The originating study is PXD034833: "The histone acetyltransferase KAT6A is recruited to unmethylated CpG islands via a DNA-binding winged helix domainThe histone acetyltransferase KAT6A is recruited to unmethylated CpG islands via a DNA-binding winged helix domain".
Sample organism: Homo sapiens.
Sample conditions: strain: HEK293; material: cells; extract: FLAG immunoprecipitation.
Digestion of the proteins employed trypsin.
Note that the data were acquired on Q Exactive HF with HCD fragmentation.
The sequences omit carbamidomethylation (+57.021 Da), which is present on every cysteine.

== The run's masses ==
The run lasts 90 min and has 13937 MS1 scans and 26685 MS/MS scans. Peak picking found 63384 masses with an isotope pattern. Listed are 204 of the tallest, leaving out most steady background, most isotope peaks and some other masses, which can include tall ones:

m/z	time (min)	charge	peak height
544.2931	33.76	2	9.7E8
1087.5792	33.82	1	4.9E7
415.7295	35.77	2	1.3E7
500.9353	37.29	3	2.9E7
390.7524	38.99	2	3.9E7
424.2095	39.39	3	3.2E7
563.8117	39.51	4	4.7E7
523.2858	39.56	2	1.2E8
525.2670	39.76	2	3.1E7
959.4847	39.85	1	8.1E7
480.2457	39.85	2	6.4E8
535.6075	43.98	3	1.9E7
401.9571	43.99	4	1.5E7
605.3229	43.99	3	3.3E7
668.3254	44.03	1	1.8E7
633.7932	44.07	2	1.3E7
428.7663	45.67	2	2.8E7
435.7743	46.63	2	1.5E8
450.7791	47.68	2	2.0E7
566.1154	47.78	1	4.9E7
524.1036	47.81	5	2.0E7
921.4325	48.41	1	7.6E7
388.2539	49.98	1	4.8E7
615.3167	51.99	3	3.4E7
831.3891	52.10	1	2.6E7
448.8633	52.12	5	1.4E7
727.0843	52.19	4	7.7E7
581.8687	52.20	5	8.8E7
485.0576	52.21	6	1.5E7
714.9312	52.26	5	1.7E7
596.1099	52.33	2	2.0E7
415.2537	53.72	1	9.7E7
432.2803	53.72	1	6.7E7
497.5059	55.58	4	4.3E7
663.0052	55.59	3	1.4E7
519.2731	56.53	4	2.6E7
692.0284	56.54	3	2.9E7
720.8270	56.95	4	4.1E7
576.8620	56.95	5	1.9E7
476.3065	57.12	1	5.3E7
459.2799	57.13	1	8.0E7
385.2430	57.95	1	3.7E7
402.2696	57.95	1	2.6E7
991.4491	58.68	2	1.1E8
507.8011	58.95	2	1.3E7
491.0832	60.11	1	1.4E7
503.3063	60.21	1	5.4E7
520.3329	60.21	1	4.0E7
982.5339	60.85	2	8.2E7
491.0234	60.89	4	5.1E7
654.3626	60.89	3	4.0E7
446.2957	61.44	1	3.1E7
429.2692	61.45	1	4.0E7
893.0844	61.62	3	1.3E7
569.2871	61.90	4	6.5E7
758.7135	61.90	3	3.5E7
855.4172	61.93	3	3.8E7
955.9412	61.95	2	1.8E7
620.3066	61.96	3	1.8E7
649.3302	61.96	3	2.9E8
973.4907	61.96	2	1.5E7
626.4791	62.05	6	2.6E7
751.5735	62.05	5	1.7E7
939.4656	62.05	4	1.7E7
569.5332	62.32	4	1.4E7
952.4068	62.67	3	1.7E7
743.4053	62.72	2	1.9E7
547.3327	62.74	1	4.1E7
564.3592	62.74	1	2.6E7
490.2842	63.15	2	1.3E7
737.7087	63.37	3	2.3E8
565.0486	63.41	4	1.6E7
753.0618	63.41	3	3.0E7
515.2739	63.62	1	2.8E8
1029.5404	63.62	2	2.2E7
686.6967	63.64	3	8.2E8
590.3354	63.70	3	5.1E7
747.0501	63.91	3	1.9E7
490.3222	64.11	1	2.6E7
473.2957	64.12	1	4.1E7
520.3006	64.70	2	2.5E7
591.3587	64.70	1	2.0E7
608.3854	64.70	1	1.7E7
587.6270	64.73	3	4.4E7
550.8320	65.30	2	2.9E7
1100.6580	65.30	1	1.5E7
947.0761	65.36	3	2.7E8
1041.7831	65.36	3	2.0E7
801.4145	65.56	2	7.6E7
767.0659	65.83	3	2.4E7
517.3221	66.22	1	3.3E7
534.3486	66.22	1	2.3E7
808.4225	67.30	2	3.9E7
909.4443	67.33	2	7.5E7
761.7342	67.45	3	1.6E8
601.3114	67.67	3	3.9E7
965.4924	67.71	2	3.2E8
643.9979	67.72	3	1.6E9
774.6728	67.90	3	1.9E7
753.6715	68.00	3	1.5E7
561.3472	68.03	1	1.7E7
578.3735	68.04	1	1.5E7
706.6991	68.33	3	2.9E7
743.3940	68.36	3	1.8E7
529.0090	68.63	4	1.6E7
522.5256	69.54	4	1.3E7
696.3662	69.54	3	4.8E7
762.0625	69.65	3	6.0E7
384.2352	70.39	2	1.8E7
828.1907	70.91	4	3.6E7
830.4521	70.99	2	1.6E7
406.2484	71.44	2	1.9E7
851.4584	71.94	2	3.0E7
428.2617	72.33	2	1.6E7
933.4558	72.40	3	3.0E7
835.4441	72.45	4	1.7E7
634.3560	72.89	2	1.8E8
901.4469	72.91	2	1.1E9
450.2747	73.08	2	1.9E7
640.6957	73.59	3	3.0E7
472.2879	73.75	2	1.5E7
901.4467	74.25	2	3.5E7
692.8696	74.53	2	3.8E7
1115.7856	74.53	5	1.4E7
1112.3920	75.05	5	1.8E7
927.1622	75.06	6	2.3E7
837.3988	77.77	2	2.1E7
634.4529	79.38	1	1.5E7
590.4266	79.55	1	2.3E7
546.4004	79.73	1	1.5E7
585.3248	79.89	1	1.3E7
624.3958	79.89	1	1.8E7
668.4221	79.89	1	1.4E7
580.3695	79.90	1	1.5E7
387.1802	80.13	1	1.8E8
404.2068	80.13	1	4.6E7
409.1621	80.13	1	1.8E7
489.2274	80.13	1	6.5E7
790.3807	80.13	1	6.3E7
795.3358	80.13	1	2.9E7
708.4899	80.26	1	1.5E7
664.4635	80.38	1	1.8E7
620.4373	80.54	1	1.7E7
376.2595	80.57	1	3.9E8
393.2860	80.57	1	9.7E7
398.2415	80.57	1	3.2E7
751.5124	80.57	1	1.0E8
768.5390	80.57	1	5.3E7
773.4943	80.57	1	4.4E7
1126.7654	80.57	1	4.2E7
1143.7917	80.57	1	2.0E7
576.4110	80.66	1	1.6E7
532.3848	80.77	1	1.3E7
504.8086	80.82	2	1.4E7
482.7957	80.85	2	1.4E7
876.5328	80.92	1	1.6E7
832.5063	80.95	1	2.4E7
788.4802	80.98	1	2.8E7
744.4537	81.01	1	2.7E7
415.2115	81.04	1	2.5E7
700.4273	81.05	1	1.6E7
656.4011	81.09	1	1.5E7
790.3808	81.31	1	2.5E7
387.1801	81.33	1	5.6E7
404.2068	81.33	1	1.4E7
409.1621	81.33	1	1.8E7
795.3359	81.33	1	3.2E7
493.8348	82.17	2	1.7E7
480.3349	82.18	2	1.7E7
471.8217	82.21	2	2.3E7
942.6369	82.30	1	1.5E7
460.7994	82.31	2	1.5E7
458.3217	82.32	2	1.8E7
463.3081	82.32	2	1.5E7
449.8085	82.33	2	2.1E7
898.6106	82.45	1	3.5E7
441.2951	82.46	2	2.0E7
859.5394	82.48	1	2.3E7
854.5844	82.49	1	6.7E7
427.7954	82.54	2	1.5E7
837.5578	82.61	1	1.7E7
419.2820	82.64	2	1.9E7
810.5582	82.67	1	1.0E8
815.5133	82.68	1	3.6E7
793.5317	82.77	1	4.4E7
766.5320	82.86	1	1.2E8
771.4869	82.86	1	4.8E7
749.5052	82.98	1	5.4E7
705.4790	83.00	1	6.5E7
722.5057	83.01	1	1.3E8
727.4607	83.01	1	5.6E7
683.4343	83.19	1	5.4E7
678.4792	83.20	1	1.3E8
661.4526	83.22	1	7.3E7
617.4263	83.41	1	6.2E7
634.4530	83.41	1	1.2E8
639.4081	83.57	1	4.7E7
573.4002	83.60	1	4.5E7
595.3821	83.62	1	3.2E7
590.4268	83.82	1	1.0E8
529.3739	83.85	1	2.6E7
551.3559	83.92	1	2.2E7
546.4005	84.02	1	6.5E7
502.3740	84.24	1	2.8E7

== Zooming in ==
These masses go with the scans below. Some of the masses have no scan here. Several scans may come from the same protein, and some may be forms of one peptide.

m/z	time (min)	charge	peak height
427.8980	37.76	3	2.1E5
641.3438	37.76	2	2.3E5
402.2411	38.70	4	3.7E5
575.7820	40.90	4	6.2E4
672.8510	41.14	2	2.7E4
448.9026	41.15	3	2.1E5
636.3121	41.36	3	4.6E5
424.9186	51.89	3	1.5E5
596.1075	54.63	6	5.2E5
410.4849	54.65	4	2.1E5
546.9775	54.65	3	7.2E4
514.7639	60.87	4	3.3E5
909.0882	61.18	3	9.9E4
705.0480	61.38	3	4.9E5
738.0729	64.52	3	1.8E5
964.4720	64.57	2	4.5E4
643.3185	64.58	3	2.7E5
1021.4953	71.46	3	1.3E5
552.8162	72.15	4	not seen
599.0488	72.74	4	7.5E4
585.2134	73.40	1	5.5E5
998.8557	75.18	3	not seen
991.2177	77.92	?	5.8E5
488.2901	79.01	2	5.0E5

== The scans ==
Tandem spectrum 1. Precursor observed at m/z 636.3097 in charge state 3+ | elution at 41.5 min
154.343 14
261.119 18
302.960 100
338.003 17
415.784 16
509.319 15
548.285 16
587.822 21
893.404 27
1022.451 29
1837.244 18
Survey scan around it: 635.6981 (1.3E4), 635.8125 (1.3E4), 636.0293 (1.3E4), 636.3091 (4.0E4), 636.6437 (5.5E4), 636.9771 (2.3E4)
First choice: QRKTEELEEESFPER, 60%
Peak identities:
1022.45 → y8
893.40 → y7
548.29 → y4

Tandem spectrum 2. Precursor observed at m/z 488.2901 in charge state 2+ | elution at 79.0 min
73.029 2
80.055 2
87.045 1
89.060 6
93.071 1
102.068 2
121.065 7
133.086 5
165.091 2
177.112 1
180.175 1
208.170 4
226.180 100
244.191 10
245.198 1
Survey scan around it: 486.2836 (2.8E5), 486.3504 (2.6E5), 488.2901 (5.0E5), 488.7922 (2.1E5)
First choice: unidentified

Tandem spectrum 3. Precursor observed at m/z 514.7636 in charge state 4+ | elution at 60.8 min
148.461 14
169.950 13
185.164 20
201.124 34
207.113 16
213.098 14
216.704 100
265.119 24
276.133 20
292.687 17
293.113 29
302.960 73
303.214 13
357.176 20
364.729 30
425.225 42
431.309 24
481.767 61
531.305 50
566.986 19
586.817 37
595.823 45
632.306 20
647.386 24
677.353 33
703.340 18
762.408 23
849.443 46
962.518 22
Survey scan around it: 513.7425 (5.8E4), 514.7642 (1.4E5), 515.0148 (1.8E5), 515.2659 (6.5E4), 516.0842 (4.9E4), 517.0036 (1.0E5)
First choice: FQDLGAAYEVLSDSEKRK, 99%
Peak identities:
481.77 → y8^2+
531.31 → y9^2+
849.44 → y7
595.82 → y10^2+
425.23 → y7^2+
586.82 → y10-18^2+
201.12 → internal-LS
677.35 → y11^2+
293.11 → internal-YE
647.39 → y5
431.31 → y3
265.12 → internal-YE-28
762.41 → y6
962.52 → y8
632.31 → b6
276.13 → b2
357.18 → internal-QDL
703.34 → b7
303.21 → y2

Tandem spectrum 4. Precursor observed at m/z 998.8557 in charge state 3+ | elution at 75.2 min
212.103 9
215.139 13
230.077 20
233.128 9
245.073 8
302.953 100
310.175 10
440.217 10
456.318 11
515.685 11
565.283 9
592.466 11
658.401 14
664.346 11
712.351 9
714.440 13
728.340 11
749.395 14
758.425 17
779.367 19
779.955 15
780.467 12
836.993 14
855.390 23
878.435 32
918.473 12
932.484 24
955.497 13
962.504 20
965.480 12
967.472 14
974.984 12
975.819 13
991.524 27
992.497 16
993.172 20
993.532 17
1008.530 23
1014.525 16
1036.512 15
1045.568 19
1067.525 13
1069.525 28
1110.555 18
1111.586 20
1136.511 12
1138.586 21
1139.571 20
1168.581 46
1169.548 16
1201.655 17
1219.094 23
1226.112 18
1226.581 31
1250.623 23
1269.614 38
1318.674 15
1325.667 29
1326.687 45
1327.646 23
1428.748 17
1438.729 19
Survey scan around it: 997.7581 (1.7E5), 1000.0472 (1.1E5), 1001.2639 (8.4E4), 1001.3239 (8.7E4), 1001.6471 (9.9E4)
First choice: TLKLTTPTYGDLNHLVSATM[+15.9949]SGVTTSLR isolated at M+1, 90%
Peak identities:
1168.58 → y22^2+
1269.61 → y24^2+
1226.58 → y12
1325.67 → y13
1069.53 → y20^2+
1250.62 → b24-18^2+
1219.09 → y23^2+
1139.57 → y11
1438.73 → y14
992.50 → prec-18^3+
967.47 → y9
658.40 → b6
215.14 → b2
456.32 → b4

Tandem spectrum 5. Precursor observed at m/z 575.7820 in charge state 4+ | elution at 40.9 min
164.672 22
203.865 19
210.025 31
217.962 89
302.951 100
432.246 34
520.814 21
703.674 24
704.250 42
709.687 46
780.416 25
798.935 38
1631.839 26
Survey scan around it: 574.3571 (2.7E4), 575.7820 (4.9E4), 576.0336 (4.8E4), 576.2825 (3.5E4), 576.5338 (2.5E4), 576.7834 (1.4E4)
First choice: [+42.0106]-MDDKGDPSNEEAPKAIKPTSK, 50%; else MDDK[+42.0106]GDPSNEEAPKAIKPTSK, 5%
The fragments leave the site open.
Peak identities, assuming the first:
709.69 → y20^3+
704.25 → b6
798.94 → y15^2+
432.25 → y4

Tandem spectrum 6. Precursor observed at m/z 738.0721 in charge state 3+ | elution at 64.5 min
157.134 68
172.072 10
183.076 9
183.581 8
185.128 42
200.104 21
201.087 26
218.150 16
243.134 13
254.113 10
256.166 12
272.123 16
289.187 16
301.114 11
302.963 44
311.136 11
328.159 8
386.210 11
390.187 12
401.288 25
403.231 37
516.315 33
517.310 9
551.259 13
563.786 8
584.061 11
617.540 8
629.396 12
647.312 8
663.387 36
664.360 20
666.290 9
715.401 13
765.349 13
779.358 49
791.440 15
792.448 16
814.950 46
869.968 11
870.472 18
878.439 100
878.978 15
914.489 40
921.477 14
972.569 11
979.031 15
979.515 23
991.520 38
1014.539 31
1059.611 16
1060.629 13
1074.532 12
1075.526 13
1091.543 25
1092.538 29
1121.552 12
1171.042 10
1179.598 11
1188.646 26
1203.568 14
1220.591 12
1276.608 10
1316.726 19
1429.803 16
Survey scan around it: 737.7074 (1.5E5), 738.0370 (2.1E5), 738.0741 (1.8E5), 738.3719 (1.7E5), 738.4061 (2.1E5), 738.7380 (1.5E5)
First choice: ALAEAQAQLQESSQKLDLLR, 99%
Peak identities:
157.13 → a2
814.95 → y14^2+
185.13 → b2
914.49 → y16^2+
516.32 → y4
1014.54 → y18^2+
1188.65 → y10
401.29 → y3
1316.73 → y11
870.47 → y15-17^2+
1429.80 → y12
1059.61 → y9
272.12 → internal-AEA
878.98 → y15^2+
979.03 → y17^2+
715.40 → y12^2+
629.40 → y5
256.17 → b3
972.57 → y8
869.97 → y15-18^2+
254.11 → internal-AEA-18
328.16 → internal-QAQ
Likely co-fragmented peptide: LGEHNIDVLEGNEQFINAAK, 3+, precursor 737.71. Ions: y2 218.15, y3 289.19, y4 403.23, b5 551.26, y7 791.44, b8 878.44, b9 991.52, y10 1091.54, y11 1220.59

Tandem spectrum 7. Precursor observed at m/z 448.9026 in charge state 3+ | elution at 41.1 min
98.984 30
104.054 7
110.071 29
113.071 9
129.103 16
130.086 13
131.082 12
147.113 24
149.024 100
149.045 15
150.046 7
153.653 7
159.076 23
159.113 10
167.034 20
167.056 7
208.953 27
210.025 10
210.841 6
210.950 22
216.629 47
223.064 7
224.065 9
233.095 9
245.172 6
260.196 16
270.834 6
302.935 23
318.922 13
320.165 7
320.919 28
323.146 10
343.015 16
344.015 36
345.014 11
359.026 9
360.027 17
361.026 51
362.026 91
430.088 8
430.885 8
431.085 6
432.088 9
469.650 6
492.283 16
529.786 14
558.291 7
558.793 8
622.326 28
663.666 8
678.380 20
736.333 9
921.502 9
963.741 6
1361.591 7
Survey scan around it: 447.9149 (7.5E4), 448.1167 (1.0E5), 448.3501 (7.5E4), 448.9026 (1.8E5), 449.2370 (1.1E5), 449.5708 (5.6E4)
First choice: TGAGHGSVSVTMIK, 99%
Peak identities:
110.07 → immonium H
622.33 → y13^2+
147.11 → y1
159.08 → b2
678.38 → y6
129.10 → y1-18
260.20 → y2
492.28 → y4
529.79 → y10^2+
130.09 → y1-17
131.08 → a2
323.15 → internal-GAGH
921.50 → y9
736.33 → b9-18
558.79 → y11^2+ M+1
558.29 → y11^2+
104.05 → immonium M

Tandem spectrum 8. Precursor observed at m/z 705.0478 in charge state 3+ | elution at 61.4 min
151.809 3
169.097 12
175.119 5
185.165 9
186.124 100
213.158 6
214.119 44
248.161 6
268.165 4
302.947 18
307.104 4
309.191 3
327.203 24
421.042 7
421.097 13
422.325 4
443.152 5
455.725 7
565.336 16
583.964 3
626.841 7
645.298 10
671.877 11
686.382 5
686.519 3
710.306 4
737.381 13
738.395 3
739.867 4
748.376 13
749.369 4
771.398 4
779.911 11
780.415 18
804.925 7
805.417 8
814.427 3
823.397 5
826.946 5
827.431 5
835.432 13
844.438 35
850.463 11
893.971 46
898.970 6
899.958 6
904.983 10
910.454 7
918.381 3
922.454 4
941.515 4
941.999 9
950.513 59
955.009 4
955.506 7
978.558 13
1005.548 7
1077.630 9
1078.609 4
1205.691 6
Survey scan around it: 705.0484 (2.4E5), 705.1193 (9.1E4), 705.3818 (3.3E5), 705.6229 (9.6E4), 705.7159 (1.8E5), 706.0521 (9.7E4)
First choice: NVLVESEHQVKIGDFGLTK, 99%
Peak identities:
186.12 → a2
950.51 → y17^2+
893.97 → y16^2+
214.12 → b2
844.44 → y15^2+
327.20 → b3
780.42 → y14^2+ M+1
565.34 → y5
737.38 → y7
978.56 → y9
835.43 → y15-18^2+
779.91 → y14^2+
850.46 → y8
671.88 → y12^2+
1077.63 → y10
185.17 → internal-VL-28
942.00 → y17-17^2+
213.16 → internal-VL
248.16 → y2
1205.69 → y11
941.52 → y17-18^2+
771.40 → b7
309.19 → b3-18

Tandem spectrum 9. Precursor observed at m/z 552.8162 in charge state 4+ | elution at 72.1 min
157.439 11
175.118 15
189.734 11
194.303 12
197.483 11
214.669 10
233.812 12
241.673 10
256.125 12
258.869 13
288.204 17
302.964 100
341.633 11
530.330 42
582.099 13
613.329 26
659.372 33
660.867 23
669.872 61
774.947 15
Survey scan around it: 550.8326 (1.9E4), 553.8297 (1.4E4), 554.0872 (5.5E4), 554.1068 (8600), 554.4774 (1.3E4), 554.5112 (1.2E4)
First choice: EIELLRREGELPLEELLR isolated at M+1, 90%
Peak identities:
669.87 → b11^2+
530.33 → y4
659.37 → y5
613.33 → b10^2+
660.87 → b11-18^2+
288.20 → y2
774.95 → b13^2+
175.12 → y1

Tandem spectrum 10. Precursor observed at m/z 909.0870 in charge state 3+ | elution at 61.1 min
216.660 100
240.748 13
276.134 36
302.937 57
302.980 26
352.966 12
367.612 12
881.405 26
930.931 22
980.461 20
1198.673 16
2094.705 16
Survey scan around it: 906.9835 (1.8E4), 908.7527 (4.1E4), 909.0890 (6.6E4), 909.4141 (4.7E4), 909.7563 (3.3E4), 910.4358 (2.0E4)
First choice: FQMTQEVVCDECPNVKLVNEER isolated at M+1, 60%
Peak identities:
276.13 → b2
881.41 → y14^2+
930.93 → y15^2+
980.46 → y16^2+

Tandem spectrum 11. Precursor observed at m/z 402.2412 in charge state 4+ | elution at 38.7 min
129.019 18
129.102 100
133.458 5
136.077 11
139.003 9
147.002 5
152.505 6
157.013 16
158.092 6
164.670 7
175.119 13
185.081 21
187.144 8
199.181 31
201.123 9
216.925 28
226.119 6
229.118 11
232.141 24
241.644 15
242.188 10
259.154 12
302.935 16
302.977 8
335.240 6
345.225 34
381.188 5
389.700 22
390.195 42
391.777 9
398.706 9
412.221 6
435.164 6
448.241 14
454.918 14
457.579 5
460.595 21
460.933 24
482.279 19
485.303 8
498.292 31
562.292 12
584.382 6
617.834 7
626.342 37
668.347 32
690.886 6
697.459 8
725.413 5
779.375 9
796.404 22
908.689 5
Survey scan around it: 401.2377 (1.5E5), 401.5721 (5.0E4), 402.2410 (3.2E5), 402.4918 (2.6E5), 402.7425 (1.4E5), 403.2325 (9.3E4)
First choice: ILKKDLVQGEHLGR, 99%
Peak identities:
390.20 → y7-17^2+
626.34 → y11^2+
345.23 → y3
668.35 → y6
498.29 → y13^3+
199.18 → a2
460.93 → y12^3+ M+1
232.14 → y2
796.40 → y7
389.70 → y7-18^2+
460.60 → y12^3+
482.28 → y4
241.64 → y4^2+
448.24 → y8^2+
175.12 → y1
562.29 → y10^2+
229.12 → internal-DL
242.19 → b4^2+
398.71 → y7^2+
201.12 → internal-DL-28
779.38 → y7-17
617.83 → y11-17^2+
158.09 → y1-17

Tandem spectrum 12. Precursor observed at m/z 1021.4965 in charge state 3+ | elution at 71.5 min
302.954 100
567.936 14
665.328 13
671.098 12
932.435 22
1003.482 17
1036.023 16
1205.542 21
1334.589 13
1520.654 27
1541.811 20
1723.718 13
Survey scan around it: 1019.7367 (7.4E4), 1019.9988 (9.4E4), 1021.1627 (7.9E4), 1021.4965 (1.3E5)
First choice: TAQTILEKEAEDVIWEDSASENQEGLR isolated at M+1, 60%
Peak identities:
1520.65 → y13
932.44 → y8
1205.54 → y11
1541.81 → b14
1003.48 → y9
1334.59 → y12
665.33 → b12^2+

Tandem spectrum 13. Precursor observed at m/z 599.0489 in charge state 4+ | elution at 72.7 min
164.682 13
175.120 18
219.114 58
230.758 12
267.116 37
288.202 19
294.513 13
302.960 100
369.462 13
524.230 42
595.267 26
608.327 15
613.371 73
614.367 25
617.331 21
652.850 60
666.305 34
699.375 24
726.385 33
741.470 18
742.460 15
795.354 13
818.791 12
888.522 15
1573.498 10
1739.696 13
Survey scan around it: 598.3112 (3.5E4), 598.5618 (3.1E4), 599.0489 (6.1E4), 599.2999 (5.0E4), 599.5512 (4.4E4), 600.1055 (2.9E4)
First choice: VLDPSHRDISLAFFEAASMMR, 90%
Peak identities:
652.85 → b12^2+
524.23 → y4
666.31 → y6
726.39 → b13^2+
595.27 → y5
617.33 → b11^2+
175.12 → y1
608.33 → b11-18^2+
795.35 → y7

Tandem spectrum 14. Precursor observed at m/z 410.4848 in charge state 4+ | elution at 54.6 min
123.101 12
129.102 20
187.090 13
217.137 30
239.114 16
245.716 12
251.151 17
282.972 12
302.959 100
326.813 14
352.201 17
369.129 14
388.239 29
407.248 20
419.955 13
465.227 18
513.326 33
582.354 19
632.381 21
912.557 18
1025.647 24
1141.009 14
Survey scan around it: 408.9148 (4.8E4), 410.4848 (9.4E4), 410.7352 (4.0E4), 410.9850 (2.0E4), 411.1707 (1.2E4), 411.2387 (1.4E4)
First choice: MMLTHLVVRPGLGSK, 90%
Peak identities:
513.33 → y10^2+
388.24 → y11^3+
1025.65 → y10
632.38 → y12^2+
407.25 → y8^2+
129.10 → y1-18
912.56 → y9

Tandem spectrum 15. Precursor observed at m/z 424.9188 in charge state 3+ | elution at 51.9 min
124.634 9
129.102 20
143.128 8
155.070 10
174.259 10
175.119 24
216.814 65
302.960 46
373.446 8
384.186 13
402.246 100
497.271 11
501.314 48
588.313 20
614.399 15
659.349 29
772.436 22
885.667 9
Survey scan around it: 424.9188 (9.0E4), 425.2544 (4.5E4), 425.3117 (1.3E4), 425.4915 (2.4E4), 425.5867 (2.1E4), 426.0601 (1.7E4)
First choice: KFPGSAALVGAVR, 90%
Peak identities:
402.25 → y4
501.31 → y5
659.35 → b7
175.12 → y1
772.44 → b8
588.31 → b6
614.40 → y6
384.19 → internal-PGSAA
497.27 → internal-PGSAAL

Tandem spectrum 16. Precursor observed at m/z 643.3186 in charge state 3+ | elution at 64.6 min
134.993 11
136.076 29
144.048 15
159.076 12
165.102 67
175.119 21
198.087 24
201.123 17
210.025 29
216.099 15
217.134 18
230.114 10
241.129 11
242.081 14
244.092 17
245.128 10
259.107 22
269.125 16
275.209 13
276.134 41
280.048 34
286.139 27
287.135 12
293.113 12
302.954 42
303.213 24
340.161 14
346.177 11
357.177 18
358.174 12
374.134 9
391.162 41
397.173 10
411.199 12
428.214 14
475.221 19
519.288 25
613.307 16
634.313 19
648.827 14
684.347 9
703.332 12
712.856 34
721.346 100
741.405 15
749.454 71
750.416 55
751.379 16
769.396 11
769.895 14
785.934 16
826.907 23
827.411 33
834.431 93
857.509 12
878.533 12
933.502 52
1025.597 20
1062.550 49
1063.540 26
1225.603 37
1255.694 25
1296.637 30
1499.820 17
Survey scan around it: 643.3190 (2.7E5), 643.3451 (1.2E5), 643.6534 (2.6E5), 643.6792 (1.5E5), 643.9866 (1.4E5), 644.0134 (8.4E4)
Relative to scan 3, the neutral mass is about 128.09 Da lighter. Shared peaks include scan 3's b2 and b7. Moved by the same mass: scan 3's y2 to 175.12 (y1 here), y3 to 303.21 (y2 here), y5 to 519.29 (y4 here), y6 to 634.31 (y5 here), y7 to 721.35 (y6 here).
First choice: FQDLGAAYEVLSDSEKR, 99%
Peak identities:
721.35 → y6
834.43 → y7
933.50 → y8
1062.55 → y9
391.16 → b3
276.13 → b2
1225.60 → y10
712.86 → y13^2+
827.41 → y15^2+ M+1
1296.64 → y11
136.08 → immonium Y
286.14 → internal-DLG
519.29 → y4
303.21 → y2
826.91 → y15^2+
259.11 → b2-17
175.12 → y1
634.31 → y5
357.18 → internal-QDL
201.12 → internal-LS
244.09 → internal-QD
613.31 → y10^2+
216.10 → internal-QD-28
769.90 → y14^2+ M+1
648.83 → y11^2+
293.11 → internal-YE
703.33 → b7
769.40 → y14^2+
684.35 → y12^2+
374.13 → b3-17

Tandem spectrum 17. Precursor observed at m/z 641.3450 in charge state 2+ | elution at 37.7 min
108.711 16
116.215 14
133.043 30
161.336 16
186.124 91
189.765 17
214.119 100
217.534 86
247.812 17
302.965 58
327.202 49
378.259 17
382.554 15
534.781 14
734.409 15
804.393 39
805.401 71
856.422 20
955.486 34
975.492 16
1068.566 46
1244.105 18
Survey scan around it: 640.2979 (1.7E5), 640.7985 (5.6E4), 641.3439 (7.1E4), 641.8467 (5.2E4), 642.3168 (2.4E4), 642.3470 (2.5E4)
Relative to scan 8, the neutral mass is about 831.45 Da lighter. Recurring here: that scan's b2 and b3. Shifted by that mass, divided by the ion's charge: scan 8's y17^2+ to 534.78 (y9^2+ here).
First choice: NVLVESEHQVK, 90%
Peak identities:
214.12 → b2
186.12 → a2
327.20 → b3
1068.57 → y9
955.49 → y8
856.42 → y7
534.78 → y9^2+

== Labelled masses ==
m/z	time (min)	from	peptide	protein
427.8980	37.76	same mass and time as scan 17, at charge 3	NVLVESEHQVK	JAK1
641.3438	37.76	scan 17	NVLVESEHQVK	JAK1
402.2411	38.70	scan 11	ILKKDLVQGEHLGR	JAK1
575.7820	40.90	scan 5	[+42.0106]-MDDKGDPSNEEAPKAIKPTSK (uncertain)	DIDO1, if the peptide is right
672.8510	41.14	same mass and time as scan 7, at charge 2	TGAGHGSVSVTMIK	SPIN3
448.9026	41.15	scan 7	TGAGHGSVSVTMIK	SPIN3
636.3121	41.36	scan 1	QRKTEELEEESFPER (uncertain)	THRAP3, if the peptide is right
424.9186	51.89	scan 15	KFPGSAALVGAVR	DIDO1
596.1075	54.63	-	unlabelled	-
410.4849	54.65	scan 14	MMLTHLVVRPGLGSK	CHD3 (or a close relative)
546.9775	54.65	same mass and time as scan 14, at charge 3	MMLTHLVVRPGLGSK	CHD3 (or a close relative)
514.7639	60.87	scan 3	FQDLGAAYEVLSDSEKRK	DNAJB11
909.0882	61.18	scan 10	FQMTQEVVCDECPNVKLVNEER isolated at M+1 (uncertain)	DNAJB11, if the peptide is right
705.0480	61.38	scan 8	NVLVESEHQVKIGDFGLTK	JAK1
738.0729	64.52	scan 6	ALAEAQAQLQESSQKLDLLR	PKN3
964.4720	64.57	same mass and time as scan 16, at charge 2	FQDLGAAYEVLSDSEKR	DNAJB11
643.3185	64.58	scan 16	FQDLGAAYEVLSDSEKR	DNAJB11
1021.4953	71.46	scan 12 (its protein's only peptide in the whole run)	TAQTILEKEAEDVIWEDSASENQEGLR isolated at M+1 (uncertain)	RNASEH2A, if the peptide is right (rests on one peptide)
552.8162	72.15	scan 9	EIELLRREGELPLEELLR isolated at M+1	SRCAP
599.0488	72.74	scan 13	VLDPSHRDISLAFFEAASMMR	JAK1
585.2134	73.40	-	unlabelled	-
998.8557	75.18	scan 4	TLKLTTPTYGDLNHLVSATM[+15.9949]SGVTTSLR isolated at M+1	TUBB6
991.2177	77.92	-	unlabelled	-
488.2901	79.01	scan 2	unlabelled	-

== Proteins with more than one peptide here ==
- Scans 3 and 16: 2 peptides of DnaJ homolog subfamily B member 11 (DNAJB11, Q9UBS4). These scans cover residues 67-84 of its 358 residues. Scan 10 may belong here too.
- Scans 8, 11, 13 and 17: 4 peptides of Tyrosine-protein kinase JAK1 (JAK1, P23458). These scans cover residues 578-591, 623-643 and 1008-1026 of its 1154 residues.